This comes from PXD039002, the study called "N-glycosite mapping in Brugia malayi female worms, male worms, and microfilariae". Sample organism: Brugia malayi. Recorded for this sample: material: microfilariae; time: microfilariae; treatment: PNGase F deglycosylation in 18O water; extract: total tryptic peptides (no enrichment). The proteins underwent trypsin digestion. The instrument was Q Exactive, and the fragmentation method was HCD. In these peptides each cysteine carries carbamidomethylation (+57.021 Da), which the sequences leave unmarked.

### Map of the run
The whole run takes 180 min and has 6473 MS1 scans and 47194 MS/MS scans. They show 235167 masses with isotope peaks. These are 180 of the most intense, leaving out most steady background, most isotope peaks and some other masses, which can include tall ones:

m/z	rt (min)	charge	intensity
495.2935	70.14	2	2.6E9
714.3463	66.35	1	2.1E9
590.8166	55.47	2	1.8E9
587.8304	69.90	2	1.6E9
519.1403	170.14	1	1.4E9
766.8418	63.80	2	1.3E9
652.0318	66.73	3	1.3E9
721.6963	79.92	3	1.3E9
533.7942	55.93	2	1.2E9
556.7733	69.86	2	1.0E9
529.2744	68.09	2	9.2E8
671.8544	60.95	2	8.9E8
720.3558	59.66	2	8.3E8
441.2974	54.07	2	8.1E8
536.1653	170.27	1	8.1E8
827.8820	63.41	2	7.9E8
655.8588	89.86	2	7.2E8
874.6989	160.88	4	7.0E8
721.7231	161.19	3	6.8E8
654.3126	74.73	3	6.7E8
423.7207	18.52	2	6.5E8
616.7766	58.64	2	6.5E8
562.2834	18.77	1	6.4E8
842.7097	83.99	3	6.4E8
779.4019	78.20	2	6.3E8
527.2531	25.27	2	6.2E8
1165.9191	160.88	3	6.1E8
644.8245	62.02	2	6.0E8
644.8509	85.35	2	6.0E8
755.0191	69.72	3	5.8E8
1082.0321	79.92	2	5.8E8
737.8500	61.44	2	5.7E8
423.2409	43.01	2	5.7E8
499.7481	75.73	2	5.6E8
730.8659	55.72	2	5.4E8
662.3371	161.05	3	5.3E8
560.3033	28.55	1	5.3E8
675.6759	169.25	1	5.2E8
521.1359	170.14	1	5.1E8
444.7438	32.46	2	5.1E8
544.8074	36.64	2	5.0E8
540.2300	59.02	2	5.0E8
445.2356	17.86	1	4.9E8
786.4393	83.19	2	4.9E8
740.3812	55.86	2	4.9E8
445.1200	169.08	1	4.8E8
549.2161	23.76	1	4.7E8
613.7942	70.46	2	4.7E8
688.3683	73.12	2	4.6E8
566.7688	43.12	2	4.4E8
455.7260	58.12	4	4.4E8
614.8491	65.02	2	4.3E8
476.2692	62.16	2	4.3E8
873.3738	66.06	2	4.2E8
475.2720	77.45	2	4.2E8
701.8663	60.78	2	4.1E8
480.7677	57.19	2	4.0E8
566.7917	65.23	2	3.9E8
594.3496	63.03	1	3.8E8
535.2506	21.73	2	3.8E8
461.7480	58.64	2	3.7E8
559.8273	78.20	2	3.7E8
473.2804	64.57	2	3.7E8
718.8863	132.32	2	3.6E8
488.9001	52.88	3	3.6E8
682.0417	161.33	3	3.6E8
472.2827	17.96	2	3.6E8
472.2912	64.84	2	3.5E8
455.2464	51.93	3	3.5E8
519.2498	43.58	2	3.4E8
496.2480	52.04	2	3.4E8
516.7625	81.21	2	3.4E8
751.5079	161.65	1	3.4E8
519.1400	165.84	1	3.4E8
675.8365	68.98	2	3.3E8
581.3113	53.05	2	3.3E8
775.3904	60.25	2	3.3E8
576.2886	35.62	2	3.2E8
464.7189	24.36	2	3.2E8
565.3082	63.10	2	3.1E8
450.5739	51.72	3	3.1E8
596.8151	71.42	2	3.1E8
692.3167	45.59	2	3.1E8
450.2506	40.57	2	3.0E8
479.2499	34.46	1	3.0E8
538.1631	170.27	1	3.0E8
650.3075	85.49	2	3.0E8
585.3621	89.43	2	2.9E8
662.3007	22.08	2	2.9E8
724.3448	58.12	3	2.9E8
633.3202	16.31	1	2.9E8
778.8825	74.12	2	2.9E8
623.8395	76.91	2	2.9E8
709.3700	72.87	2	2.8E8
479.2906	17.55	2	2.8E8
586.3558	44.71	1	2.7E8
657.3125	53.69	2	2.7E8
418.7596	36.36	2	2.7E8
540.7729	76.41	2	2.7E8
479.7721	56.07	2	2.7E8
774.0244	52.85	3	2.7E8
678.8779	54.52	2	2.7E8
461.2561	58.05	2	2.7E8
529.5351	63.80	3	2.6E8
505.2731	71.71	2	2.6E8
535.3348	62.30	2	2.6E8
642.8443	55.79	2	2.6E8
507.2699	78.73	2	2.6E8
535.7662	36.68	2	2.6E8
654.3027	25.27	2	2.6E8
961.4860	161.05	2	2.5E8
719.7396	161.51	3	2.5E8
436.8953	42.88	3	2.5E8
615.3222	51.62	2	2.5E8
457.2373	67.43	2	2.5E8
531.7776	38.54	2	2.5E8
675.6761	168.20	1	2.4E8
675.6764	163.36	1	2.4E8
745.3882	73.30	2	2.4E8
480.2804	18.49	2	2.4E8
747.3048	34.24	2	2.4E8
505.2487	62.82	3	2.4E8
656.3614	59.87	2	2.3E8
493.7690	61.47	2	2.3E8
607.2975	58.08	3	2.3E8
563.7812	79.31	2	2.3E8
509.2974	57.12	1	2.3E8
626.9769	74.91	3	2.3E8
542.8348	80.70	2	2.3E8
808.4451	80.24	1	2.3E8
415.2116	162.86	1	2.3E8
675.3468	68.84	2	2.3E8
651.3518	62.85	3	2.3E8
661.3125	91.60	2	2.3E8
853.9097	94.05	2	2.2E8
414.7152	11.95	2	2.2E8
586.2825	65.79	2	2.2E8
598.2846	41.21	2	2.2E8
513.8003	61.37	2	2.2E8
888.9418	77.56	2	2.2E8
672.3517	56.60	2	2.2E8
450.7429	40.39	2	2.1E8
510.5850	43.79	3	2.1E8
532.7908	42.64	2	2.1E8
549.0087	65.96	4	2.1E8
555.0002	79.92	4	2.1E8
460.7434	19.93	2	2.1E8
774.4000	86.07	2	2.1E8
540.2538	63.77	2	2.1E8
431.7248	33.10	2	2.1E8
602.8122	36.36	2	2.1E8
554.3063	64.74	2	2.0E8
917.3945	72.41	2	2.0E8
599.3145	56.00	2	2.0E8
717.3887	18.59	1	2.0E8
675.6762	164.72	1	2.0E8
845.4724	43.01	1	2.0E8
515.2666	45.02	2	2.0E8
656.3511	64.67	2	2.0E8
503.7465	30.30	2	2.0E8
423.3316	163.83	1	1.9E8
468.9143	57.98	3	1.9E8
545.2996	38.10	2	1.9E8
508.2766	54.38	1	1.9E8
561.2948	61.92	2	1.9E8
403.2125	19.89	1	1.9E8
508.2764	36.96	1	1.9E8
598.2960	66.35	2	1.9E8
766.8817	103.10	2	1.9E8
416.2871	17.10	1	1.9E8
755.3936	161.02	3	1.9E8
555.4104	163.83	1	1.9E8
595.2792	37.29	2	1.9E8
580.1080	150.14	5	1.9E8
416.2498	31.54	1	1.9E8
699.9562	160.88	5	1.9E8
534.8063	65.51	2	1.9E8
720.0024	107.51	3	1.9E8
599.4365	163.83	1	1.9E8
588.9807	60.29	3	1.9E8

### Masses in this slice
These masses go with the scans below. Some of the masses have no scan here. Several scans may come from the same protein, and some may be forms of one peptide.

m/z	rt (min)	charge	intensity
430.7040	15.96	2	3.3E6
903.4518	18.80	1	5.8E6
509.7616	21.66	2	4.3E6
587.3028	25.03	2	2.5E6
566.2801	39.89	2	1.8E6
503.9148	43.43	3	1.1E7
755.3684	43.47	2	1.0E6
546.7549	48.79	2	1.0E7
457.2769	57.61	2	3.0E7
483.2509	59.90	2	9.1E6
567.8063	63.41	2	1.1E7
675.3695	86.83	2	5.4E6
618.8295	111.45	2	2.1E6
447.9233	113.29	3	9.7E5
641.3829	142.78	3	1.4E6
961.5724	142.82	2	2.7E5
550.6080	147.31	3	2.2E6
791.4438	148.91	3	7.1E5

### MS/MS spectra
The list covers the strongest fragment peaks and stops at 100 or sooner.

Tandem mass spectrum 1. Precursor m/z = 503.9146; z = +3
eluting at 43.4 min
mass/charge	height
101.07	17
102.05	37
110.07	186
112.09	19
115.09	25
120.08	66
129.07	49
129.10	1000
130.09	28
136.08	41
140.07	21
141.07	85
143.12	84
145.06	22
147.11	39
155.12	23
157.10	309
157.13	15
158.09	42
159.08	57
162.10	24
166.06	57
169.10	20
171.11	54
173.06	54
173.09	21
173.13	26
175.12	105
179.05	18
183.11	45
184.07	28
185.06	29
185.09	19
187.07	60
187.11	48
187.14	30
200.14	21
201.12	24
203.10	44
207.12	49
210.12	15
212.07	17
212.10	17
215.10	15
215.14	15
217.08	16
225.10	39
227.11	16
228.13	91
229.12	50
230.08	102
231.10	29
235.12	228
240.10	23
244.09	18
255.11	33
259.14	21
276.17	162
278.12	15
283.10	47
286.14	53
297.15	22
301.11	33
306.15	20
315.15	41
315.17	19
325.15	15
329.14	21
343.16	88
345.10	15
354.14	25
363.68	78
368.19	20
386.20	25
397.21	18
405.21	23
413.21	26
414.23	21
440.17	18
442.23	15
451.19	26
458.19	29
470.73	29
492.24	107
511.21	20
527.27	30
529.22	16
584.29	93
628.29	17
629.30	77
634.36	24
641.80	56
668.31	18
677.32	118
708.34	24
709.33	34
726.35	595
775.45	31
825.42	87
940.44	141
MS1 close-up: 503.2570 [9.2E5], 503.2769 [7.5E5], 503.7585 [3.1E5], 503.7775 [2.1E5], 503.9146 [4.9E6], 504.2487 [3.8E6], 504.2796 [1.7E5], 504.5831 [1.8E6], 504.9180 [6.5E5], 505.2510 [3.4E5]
Candidates:
#1 GVADGGIDVPHSETR: 0.99
Labelled peaks: 102.05 immonium E, 110.07 immonium H, 112.09 immonium R-NH3, 129.10 a2, 143.12 internal VA-CO, 145.06 internal DG-CO, 157.10 b2, 158.09 y1-NH3, 159.08 internal AD-CO, 171.11 internal VA, 173.06 internal DG, 175.12 y1, 187.07 internal AD, 187.11 internal DV-CO, 200.14 a3, 201.12 internal ID-CO, 203.10 internal ET-CO, 207.12 internal PH-CO, 210.12 b3-H2O, 215.10 internal DV, 217.08 internal SE, 225.10 internal HS, 228.13 b3, 229.12 internal ID, 230.08 internal DGG, 231.10 internal ET, 235.12 internal PH, 244.09 internal ADG, 259.14 y2-NH3, 276.17 y2, 286.14 internal VAD, 301.11 internal ADGG, 306.15 y5-H2O++, 315.15 y5++, 315.17 a4, 325.15 b4-H2O, 343.16 b4, 354.14 internal HSE, 363.68 y6++, 405.21 y3, 413.21 y7++, 451.19 internal PHSE, 470.73 y8++, 492.24 y4, 527.27 y9++, 584.29 y11++, 629.30 y5, 641.80 y12++, 668.31 b14++, 677.32 y13++, 708.34 y6-H2O, 709.33 y6-NH3, 726.35 y6, 825.42 y7, 940.44 y8

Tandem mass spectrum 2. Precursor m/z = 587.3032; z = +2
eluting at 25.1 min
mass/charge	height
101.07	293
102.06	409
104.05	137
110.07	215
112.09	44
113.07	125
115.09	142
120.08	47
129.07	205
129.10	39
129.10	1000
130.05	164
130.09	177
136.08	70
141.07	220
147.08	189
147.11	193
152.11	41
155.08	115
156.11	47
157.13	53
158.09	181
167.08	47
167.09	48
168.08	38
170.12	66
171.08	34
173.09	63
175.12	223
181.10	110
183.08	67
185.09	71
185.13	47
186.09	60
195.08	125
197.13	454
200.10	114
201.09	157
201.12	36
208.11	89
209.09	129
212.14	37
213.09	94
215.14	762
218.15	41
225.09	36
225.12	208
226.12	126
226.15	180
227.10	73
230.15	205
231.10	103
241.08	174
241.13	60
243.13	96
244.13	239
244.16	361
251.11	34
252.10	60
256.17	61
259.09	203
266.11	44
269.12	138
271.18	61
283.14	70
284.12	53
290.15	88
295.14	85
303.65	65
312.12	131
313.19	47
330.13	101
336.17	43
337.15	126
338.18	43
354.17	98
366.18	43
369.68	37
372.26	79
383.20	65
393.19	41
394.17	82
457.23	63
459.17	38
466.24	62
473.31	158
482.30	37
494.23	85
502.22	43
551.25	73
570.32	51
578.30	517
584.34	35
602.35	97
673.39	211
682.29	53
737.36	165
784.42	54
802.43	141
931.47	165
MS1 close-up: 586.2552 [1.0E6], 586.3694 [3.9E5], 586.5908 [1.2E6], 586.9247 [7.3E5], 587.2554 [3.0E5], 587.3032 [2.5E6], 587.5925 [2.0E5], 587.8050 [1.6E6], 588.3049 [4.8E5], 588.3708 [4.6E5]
Candidates:
#1 ELEEAETKPK: 0.99
Labelled peaks: 102.06 a1, 129.10 y1-H2O, 130.09 y1-NH3, 147.11 y1, 215.14 a2, 225.12 b2-H2O, 226.15 y2-H2O, 243.13 b2, 244.16 y2, 312.12 internal EEA-H2O, 330.13 internal EEA, 354.17 b3-H2O, 372.26 y3, 457.23 y8-H2O++, 459.17 internal EEAE, 466.24 y8++, 473.31 y4, 578.30 precursor-H2O++, 584.34 y5-H2O, 602.35 y5, 673.39 y6, 784.42 y7-H2O, 802.43 y7, 931.47 y8

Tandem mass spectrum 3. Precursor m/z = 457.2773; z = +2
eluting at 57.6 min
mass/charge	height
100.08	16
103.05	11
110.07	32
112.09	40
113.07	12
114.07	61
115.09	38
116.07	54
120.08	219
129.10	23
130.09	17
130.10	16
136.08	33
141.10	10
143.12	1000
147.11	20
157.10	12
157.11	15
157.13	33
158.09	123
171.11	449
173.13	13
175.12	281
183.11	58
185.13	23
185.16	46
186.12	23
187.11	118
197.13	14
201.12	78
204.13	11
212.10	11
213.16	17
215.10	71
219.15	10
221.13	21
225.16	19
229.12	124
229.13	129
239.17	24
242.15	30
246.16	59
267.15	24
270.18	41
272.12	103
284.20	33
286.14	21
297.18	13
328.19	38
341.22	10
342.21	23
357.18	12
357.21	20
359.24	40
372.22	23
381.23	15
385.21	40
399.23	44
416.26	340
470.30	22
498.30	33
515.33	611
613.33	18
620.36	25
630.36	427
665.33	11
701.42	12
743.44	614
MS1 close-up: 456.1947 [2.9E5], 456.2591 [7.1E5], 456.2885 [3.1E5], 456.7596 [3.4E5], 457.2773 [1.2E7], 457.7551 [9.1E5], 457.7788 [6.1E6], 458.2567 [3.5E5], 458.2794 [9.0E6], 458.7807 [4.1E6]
Candidates:
#1 AVLDVGLAR: 0.99
Labelled peaks: 112.09 immonium R-NH3, 129.10 internal VG-CO, 143.12 a2, 157.10 internal VG, 157.11 y1-H2O, 157.13 internal LA-CO, 158.09 y1-NH3, 171.11 b2, 175.12 y1, 185.13 internal LA, 185.16 internal VL-CO, 187.11 internal DV-CO, 201.12 internal LD-CO, 213.16 internal VL, 215.10 internal DV, 229.12 internal LD, 229.13 y2-NH3, 242.15 internal GLA, 246.16 y2, 270.18 internal VGL, 272.12 internal DVG, 284.20 b3, 328.19 internal VLD, 341.22 internal VGLA, 342.21 y3-NH3, 359.24 y3, 372.22 y7++, 385.21 internal LDVG, 416.26 y4, 515.33 y5, 613.33 y6-NH3, 630.36 y6, 743.44 y7

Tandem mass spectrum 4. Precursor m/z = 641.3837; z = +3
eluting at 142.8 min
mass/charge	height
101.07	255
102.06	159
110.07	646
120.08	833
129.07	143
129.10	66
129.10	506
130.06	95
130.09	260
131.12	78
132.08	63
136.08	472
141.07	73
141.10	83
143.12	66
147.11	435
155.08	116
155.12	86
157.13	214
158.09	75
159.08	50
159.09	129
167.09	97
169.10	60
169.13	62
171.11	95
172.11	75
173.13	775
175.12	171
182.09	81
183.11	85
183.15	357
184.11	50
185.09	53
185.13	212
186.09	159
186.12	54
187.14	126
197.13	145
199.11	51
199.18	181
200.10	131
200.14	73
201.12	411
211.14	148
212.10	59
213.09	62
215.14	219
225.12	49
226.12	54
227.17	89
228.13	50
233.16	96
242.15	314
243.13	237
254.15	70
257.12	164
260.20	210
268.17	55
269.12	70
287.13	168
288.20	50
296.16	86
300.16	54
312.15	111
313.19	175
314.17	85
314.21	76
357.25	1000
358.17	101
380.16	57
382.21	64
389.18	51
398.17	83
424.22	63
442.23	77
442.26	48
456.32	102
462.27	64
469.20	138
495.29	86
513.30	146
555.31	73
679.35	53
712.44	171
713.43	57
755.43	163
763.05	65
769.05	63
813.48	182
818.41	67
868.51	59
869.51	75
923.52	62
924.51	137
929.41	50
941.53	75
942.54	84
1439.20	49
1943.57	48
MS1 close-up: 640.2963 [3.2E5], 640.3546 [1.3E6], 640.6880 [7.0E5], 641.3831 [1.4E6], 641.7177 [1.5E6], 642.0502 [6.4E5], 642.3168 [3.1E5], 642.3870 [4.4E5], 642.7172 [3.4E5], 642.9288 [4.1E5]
Candidates:
#1 SLIQALEILQTGQAVPLK: 0.99
Labelled peaks: 101.07 immonium Q, 102.06 immonium E, 129.10 y1-H2O, 130.09 y1-NH3, 147.11 y1, 173.13 a2, 183.11 b2-H2O, 201.12 b2, 257.12 internal GQA, 260.20 y2, 268.17 internal AVP, 269.12 internal QTG-H2O, 287.13 internal QTG, 296.16 internal ALE-H2O, 313.19 internal IQA, 314.17 internal ALE, 314.21 b3, 357.25 y3, 358.17 internal TGQA, 442.23 internal QALE, 442.26 b4, 456.32 y4, 462.27 y9-H2O++, 495.29 b5-H2O, 513.30 b5, 712.44 y7, 755.43 b7, 813.48 y8, 868.51 b8, 923.52 y9-H2O, 924.51 y9-NH3, 941.53 y9, 942.54 y9 iso1

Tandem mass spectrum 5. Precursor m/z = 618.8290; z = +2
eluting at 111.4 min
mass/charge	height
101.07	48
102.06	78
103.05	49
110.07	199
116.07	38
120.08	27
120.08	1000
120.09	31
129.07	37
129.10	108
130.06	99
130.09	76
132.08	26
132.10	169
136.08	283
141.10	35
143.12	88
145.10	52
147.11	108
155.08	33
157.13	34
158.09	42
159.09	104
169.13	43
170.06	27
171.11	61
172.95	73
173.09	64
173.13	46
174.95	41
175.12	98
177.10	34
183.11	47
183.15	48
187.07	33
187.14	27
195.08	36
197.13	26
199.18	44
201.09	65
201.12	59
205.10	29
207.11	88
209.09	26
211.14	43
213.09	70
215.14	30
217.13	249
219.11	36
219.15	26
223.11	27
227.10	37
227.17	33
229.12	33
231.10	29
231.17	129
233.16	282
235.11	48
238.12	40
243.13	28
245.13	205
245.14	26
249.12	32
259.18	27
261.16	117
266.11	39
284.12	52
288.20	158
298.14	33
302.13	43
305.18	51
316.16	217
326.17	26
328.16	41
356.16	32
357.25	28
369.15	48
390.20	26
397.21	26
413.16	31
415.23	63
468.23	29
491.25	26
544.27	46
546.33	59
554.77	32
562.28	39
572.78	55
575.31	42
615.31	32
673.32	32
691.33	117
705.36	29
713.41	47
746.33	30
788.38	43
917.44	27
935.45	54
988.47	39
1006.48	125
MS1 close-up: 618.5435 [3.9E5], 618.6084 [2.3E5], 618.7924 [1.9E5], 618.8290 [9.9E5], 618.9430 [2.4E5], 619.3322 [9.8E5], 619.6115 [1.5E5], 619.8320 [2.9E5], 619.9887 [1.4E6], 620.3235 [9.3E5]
Candidates:
#1 FIETAEPFAVI: 0.99
Labelled peaks: 102.06 immonium E, 120.08 immonium F, 132.10 y1, 231.17 y2, 233.16 a2, 261.16 b2, 284.12 internal ETA-H2O, 298.14 internal AEP, 302.13 internal ETA, 316.16 internal PFA, 390.20 b3, 415.23 internal PFAV, 491.25 b4, 544.27 b5-H2O, 546.33 y5, 562.28 b5, 673.32 b6-H2O, 691.33 b6, 788.38 b7, 917.44 b8-H2O, 935.45 b8, 988.47 b9-H2O, 1006.48 b9

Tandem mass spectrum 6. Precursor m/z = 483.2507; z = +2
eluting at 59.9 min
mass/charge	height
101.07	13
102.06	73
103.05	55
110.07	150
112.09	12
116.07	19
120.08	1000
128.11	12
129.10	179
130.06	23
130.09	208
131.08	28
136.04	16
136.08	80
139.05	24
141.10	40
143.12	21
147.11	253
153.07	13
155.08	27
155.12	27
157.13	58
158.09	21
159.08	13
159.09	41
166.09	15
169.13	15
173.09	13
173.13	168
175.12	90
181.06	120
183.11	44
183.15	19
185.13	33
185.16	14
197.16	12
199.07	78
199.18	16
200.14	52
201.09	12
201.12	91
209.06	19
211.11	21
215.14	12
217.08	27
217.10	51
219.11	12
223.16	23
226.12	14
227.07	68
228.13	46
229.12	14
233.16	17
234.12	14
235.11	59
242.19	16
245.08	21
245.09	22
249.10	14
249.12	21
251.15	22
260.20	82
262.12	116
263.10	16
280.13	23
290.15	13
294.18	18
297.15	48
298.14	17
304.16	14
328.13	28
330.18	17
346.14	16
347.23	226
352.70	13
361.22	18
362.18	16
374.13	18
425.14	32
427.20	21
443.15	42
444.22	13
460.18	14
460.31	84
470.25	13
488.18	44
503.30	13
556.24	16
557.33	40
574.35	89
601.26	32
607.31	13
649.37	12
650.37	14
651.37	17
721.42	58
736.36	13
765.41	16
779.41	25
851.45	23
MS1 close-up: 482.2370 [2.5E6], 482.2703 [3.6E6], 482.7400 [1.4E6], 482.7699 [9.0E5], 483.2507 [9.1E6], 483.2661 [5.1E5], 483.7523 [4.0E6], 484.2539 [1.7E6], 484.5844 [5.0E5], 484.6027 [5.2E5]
Candidates:
#1 EDFNISIK: 0.99
Labelled peaks: 102.06 a1, 120.08 immonium F, 129.10 y1-H2O, 130.09 y1-NH3, 147.11 y1, 173.13 internal IS-CO, 183.11 internal IS-H2O, 200.14 internal NI-CO, 201.12 internal IS, 217.08 a2, 227.07 b2-H2O, 228.13 internal NI, 234.12 internal FN-CO, 235.11 internal DF-CO, 242.19 y2-H2O, 245.08 b2, 260.20 y2, 262.12 internal FN, 263.10 internal DF, 347.23 y3, 352.70 y6-NH3++, 361.22 y6++, 374.13 b3-H2O, 460.31 y4, 488.18 b4-H2O, 557.33 y5-NH3, 574.35 y5, 601.26 b5-H2O, 721.42 y6

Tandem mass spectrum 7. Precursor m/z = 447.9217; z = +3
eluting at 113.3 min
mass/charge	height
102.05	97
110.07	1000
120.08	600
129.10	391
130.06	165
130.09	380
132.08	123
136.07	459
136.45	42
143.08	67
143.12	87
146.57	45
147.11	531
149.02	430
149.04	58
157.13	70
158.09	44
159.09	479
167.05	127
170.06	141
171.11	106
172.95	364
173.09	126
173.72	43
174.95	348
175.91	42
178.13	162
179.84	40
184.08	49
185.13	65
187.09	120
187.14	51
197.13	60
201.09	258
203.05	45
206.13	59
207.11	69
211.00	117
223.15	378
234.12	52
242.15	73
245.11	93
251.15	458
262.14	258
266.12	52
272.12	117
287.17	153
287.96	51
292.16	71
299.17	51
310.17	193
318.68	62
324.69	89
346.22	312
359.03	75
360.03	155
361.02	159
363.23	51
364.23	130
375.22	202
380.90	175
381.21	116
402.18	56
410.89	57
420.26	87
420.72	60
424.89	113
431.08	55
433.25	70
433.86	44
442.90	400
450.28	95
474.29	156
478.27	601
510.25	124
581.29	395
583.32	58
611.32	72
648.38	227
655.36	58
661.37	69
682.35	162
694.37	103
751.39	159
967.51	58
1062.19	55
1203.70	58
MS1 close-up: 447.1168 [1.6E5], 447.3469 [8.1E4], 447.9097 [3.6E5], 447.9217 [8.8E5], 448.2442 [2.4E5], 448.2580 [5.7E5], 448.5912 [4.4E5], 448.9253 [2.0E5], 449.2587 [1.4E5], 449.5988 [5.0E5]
Candidates:
#1 HLLNIGLAEAYK: 0.99
Labelled peaks: 102.05 immonium E, 110.07 immonium H, 129.10 y1-H2O, 130.09 y1-NH3, 136.07 immonium Y, 147.11 y1, 223.15 a2, 242.15 internal GLA, 251.15 b2, 272.12 internal AEA, 292.16 y2-H2O, 310.17 y2, 324.69 b6++, 346.22 b3-H2O, 364.23 b3, 381.21 y3, 450.28 a4, 478.27 b4, 510.25 y4, 581.29 y5, 648.38 b6, 694.37 y6, 751.39 y7

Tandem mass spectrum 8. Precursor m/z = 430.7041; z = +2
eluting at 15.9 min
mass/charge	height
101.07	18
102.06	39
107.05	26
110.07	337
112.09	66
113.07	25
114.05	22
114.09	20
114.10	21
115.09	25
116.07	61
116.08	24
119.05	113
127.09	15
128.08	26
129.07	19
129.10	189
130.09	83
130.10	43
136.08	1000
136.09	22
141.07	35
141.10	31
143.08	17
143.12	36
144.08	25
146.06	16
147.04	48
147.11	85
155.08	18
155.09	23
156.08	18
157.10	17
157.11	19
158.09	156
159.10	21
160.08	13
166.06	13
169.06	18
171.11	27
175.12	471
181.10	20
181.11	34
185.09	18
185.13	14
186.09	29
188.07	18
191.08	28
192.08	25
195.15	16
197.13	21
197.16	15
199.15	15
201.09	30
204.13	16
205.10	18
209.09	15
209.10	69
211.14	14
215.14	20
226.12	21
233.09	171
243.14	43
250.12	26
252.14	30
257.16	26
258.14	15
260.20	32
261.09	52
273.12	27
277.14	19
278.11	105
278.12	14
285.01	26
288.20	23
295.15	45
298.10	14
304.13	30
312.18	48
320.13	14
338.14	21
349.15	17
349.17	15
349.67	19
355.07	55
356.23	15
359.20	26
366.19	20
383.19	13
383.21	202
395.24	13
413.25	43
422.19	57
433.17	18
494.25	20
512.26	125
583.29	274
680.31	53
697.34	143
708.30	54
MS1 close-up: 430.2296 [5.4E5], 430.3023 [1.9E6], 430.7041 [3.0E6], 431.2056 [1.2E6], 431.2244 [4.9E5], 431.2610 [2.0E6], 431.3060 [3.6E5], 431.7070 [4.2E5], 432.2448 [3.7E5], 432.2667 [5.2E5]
Candidates:
#1 YNAEAHR: 0.99
Labelled peaks: 102.06 immonium E, 110.07 immonium H, 112.09 immonium R-NH3, 136.08 immonium Y, 157.11 y1-H2O, 158.09 y1-NH3, 175.12 y1, 181.11 internal AH-CO, 186.09 internal NA, 201.09 internal AE, 209.10 internal AH, 250.12 a2, 261.09 b2-NH3, 278.11 b2, 295.15 y2-NH3, 312.18 y2, 320.13 internal EAH-H2O, 338.14 internal EAH, 349.15 b3, 349.17 y6++, 366.19 y3-NH3, 383.21 y3, 422.19 precursor-NH3++, 494.25 y4-H2O, 512.26 y4, 583.29 y5, 680.31 y6-NH3, 697.34 y6

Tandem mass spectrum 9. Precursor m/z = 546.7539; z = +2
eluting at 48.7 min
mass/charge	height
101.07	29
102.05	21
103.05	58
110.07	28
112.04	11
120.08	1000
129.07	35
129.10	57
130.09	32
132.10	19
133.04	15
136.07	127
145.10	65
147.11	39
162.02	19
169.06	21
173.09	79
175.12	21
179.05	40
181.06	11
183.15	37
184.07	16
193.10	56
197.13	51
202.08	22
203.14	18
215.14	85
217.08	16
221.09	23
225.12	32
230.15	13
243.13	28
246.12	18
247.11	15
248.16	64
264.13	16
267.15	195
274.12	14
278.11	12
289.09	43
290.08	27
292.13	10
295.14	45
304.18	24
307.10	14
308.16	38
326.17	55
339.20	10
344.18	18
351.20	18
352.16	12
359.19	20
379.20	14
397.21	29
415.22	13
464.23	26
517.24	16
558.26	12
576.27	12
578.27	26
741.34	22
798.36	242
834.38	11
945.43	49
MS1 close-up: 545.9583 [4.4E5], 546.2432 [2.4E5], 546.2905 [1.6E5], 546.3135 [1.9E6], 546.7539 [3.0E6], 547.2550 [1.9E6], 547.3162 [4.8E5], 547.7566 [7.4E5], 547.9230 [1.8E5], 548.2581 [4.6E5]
Candidates:
#1 FFGYNSETK: 0.99
Labelled peaks: 102.05 immonium E, 120.08 immonium F, 129.10 y1-H2O, 130.09 y1-NH3, 136.07 immonium Y, 147.11 y1, 184.07 internal NS-H2O, 193.10 internal GY-CO, 202.08 internal NS, 217.08 internal SE, 221.09 internal GY, 230.15 y2-H2O, 248.16 y2, 267.15 a2, 278.11 internal YN, 295.14 b2, 352.16 b3, 359.19 y3-H2O, 464.23 y4, 578.27 y5, 741.34 y6, 798.36 y7, 945.43 y8

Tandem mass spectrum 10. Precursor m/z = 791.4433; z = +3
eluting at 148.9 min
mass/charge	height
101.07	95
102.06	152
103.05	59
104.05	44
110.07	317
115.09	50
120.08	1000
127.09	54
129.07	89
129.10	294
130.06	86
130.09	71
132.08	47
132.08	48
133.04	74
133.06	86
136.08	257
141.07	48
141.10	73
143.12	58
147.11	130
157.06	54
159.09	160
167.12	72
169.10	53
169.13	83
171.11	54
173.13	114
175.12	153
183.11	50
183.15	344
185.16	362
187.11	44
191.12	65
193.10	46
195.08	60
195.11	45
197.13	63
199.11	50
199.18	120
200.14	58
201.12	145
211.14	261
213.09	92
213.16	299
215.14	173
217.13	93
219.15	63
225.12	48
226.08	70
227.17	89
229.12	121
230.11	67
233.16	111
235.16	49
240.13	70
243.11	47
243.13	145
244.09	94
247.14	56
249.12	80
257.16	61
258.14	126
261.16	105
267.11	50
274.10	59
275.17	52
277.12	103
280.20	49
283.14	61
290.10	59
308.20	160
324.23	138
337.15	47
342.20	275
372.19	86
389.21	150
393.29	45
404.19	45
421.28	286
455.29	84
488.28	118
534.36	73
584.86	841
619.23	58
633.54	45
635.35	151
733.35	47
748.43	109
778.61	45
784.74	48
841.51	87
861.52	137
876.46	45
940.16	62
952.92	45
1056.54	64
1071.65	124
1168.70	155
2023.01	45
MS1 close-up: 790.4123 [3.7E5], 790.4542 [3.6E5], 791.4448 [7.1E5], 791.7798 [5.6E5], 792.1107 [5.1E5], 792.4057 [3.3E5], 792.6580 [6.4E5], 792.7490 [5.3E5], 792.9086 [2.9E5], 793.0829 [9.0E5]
Candidates:
#1 LVELISSDAFEPPIIIFVNQK: 0.99
Labelled peaks: 101.07 immonium Q, 102.06 immonium E, 120.08 immonium F, 129.10 y1-H2O, 130.09 y1-NH3, 147.11 y1, 185.16 a2, 195.11 y3++, 213.16 b2, 257.16 y2-H2O, 258.14 y2-NH3, 274.10 internal SDA, 275.17 y2, 290.10 internal SSD, 308.20 internal PPI, 324.23 internal PII, 342.20 b3, 372.19 y3-NH3, 389.21 y3, 421.28 internal PPII, 455.29 b4, 488.28 y4, 534.36 internal PPIII, 584.86 y10++, 635.35 y5, 748.43 y6, 861.52 y7, 1071.65 y9, 1168.70 y10

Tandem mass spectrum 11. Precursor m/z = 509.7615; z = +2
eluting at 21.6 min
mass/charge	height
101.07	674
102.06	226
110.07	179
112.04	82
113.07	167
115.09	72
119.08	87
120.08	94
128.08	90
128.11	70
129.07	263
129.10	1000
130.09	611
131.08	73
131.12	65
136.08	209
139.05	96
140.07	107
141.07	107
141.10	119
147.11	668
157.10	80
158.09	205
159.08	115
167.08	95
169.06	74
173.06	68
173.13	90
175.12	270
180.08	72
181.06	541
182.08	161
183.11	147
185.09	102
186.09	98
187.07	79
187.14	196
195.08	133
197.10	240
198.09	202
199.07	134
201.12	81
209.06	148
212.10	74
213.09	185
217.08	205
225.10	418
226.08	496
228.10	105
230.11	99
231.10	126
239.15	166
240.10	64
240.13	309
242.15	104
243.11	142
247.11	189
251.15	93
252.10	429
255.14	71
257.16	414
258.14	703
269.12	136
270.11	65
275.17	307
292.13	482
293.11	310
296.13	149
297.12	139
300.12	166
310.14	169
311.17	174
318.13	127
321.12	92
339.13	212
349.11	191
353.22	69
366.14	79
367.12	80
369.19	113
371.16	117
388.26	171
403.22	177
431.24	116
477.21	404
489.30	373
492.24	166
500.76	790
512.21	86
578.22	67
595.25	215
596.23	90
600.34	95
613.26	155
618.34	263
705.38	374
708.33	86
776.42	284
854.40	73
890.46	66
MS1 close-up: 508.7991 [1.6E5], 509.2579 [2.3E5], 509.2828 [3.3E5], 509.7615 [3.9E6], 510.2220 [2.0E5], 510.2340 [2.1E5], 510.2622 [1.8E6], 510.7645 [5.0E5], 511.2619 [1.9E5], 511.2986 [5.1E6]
Candidates:
#1 QNASETIQK: 0.99
Labelled peaks: 101.07 a1, 102.06 immonium E, 129.10 y1-H2O, 130.09 y1-NH3, 147.11 y1, 225.10 b2-H2O, 226.08 b2-NH3, 243.11 b2, 257.16 y2-H2O, 258.14 y2-NH3, 275.17 y2, 296.13 b3-H2O, 297.12 b3-NH3, 300.12 internal SET-H2O, 318.13 internal SET, 388.26 y3, 489.30 y4, 500.76 precursor-H2O++, 512.21 b5-H2O, 600.34 y5-H2O, 613.26 b6-H2O, 618.34 y5, 705.38 y6, 776.42 y7, 854.40 b8-H2O, 890.46 y8

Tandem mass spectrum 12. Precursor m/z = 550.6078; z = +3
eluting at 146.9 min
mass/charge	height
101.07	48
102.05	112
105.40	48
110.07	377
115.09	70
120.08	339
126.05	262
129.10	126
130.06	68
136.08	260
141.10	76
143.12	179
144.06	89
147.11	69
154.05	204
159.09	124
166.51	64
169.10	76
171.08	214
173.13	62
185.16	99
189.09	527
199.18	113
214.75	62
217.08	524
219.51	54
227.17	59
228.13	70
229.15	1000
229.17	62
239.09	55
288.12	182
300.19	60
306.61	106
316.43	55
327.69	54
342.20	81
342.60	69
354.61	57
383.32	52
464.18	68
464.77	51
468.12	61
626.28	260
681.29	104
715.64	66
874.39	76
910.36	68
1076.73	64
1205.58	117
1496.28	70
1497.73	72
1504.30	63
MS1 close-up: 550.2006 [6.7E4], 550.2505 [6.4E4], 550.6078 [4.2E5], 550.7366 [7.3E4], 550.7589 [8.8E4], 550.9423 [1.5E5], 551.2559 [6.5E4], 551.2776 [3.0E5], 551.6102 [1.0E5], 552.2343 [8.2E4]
Candidates: unknown

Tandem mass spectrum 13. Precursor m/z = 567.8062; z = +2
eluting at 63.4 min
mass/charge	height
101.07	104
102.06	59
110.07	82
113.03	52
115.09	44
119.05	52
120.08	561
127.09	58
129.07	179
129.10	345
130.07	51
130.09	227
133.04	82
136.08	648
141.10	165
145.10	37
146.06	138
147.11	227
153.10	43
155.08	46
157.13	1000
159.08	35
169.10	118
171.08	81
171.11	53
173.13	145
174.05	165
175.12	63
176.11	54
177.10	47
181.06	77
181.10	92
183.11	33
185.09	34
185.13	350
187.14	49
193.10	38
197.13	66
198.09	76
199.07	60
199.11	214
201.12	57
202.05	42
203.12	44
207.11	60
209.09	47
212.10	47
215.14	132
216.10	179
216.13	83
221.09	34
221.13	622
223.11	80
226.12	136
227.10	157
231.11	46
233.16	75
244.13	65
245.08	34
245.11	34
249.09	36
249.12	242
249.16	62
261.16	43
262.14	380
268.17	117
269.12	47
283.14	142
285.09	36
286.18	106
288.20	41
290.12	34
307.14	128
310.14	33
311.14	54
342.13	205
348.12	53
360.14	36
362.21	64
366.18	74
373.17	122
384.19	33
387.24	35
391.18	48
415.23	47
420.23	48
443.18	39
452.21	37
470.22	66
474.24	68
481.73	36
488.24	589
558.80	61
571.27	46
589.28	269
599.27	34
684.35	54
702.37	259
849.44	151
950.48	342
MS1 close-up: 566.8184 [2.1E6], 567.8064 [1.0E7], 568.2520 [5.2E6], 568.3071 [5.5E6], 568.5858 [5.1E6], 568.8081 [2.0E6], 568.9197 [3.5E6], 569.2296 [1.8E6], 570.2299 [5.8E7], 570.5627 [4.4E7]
Candidates:
#1 AITFLTPEDK: 0.99
Labelled peaks: 102.06 immonium E, 120.08 immonium F, 129.10 y1-H2O, 130.09 y1-NH3, 147.11 y1, 157.13 a2, 171.11 internal TP-CO, 181.10 internal TP-H2O, 185.13 b2, 187.14 internal IT-CO, 197.13 internal IT-H2O, 199.11 internal TP, 209.09 internal PE-H2O, 215.14 internal IT, 221.13 internal TF-CO, 227.10 internal PE, 231.11 internal TF-H2O, 233.16 internal FL-CO, 244.13 y2-H2O, 245.08 internal ED, 245.11 y2-NH3, 249.12 internal TF, 261.16 internal FL, 262.14 y2, 268.17 b3-H2O, 286.18 b3, 342.13 internal PED, 362.21 internal ITF, 373.17 y3-H2O, 391.18 y3, 415.23 b4-H2O, 443.18 internal TPED, 470.22 y4-H2O, 488.24 y4, 558.80 precursor-H2O++, 571.27 y5-H2O, 589.28 y5, 684.35 y6-H2O, 702.37 y6, 849.44 y7, 950.48 y8

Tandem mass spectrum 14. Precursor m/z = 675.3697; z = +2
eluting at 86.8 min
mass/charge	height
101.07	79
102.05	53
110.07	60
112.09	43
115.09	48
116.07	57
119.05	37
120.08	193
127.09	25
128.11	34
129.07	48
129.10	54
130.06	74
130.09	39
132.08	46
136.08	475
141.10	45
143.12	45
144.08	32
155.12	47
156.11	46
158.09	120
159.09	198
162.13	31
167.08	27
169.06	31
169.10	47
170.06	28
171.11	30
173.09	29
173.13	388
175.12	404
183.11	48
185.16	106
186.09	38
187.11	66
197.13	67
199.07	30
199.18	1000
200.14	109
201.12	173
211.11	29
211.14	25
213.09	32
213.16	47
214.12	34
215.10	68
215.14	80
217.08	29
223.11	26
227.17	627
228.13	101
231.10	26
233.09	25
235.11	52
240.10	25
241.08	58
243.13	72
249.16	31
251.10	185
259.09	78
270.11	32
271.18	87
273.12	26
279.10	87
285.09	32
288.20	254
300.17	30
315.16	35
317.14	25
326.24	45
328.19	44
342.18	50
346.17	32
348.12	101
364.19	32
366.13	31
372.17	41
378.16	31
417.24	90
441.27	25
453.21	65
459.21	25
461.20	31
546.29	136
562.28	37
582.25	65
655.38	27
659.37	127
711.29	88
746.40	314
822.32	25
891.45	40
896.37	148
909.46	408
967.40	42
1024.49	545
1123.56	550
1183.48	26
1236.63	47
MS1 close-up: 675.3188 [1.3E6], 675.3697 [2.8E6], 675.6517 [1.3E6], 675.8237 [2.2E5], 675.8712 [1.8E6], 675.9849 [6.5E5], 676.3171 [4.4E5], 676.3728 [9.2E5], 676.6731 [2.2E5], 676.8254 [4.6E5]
Candidates:
#1 LLVDYSLEEIR: 0.99
Labelled peaks: 102.05 immonium E, 112.09 immonium R-NH3, 136.08 immonium Y, 158.09 y1-NH3, 173.13 internal SL-CO, 175.12 y1, 183.11 internal SL-H2O, 185.16 internal LV-CO, 187.11 internal VD-CO, 199.18 a2, 201.12 internal SL, 213.16 internal LV, 215.10 internal VD, 215.14 internal LE-CO, 223.11 internal YS-CO, 227.17 b2, 231.10 internal EE-CO, 233.09 internal YS-H2O, 241.08 internal EE-H2O, 243.13 internal LE, 251.10 internal YS, 259.09 internal EE, 271.18 y2-NH3, 279.10 internal DY, 288.20 y2, 326.24 b3, 328.19 internal LVD, 346.17 internal YSL-H2O, 348.12 internal DYS-H2O, 364.19 internal YSL, 366.13 internal DYS, 372.17 internal LEE, 378.16 internal VDY, 417.24 y3, 441.27 b4, 459.21 internal SLEE, 546.29 y4, 562.28 y9++, 659.37 y5, 746.40 y6, 891.45 y7-H2O, 909.46 y7, 1024.49 y8, 1123.56 y9, 1236.63 y10

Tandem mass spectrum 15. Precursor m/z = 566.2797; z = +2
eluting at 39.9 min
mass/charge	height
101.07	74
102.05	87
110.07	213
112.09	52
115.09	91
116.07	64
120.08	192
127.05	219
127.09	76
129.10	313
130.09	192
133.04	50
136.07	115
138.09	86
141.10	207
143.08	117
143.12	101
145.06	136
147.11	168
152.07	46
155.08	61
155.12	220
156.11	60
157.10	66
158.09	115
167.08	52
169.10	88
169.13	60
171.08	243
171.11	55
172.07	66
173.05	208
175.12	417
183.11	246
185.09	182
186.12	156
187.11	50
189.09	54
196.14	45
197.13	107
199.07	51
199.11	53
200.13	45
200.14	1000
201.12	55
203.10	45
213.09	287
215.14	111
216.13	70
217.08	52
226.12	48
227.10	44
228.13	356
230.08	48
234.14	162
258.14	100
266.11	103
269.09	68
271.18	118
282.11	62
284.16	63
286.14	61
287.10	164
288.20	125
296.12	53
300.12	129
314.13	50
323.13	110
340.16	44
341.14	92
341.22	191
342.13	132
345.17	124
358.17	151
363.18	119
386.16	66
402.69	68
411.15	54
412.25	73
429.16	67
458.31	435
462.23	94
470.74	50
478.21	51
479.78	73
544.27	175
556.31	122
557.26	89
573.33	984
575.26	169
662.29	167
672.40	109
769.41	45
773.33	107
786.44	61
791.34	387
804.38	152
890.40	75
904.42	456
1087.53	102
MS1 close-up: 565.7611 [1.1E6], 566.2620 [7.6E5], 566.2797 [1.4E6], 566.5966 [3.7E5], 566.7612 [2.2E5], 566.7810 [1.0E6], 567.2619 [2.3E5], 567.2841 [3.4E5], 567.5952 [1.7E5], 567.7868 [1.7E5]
Candidates:
#1 NLIESPDESK: 0.99
Labelled peaks: 102.05 immonium E, 129.10 y1-H2O, 130.09 y1-NH3, 147.11 y1, 200.14 a2, 216.13 y2-H2O, 228.13 b2, 234.14 y2, 282.11 internal SPD-H2O, 296.12 internal ESP-H2O, 300.12 internal SPD, 314.13 internal ESP, 341.22 b3, 342.13 internal PDE, 345.17 y3-H2O, 363.18 y3, 429.16 internal ESPD, 478.21 y4, 575.26 y5, 662.29 y6, 773.33 y7-H2O, 791.34 y7, 904.42 y8

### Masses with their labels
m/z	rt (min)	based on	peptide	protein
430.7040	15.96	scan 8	YNAEAHR	bma-rpl-5
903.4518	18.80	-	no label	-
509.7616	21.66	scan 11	QNASETIQK	Bma-ubxn-6
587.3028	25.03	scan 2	ELEEAETKPK	Bma-ddx-23
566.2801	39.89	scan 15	NLIESPDESK	Bma-ubxn-6
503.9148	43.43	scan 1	GVADGGIDVPHSETR	bma-rpl-5
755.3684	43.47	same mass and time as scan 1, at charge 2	GVADGGIDVPHSETR	bma-rpl-5
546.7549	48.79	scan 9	FFGYNSETK	bma-rpl-5
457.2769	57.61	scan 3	AVLDVGLAR	bma-rpl-5
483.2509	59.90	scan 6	EDFNISIK	Bma-ddx-23
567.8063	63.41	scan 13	AITFLTPEDK	Bma-ddx-23
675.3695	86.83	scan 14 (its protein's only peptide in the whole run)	LLVDYSLEEIR	bma-nprt-1 (rests on one peptide)
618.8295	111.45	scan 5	FIETAEPFAVI	Bma-ubxn-6
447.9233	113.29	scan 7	HLLNIGLAEAYK	bma-rpl-5
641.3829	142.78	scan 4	SLIQALEILQTGQAVPLK	Bma-ubxn-6
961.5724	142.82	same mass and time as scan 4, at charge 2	SLIQALEILQTGQAVPLK	Bma-ubxn-6
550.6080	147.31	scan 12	no label	-
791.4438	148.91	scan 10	LVELISSDAFEPPIIIFVNQK	Bma-ddx-23

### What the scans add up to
- Scans 1, 3, 7, 8 and 9: 5 peptides of Large ribosomal subunit protein uL18 (bma-rpl-5, A0A0I9N4S6). These scans cover residues 109-120, 143-151 and 164-194 of its 295 residues.
- Scans 2, 6, 10 and 13: 4 peptides of Probable ATP-dependent RNA helicase DDX23 (Bma-ddx-23, A0A0J9Y3N8). These scans cover residues 20-29, 305-312, 584-604 and 694-703 of its 751 residues.
- Scans 4, 5, 11 and 15: 4 peptides of BMA-UBXN-6 (Bma-ubxn-6, A0A0H5SCP3). These scans cover residues 217-225, 229-238, 295-312 and 478-488 of its 488 residues.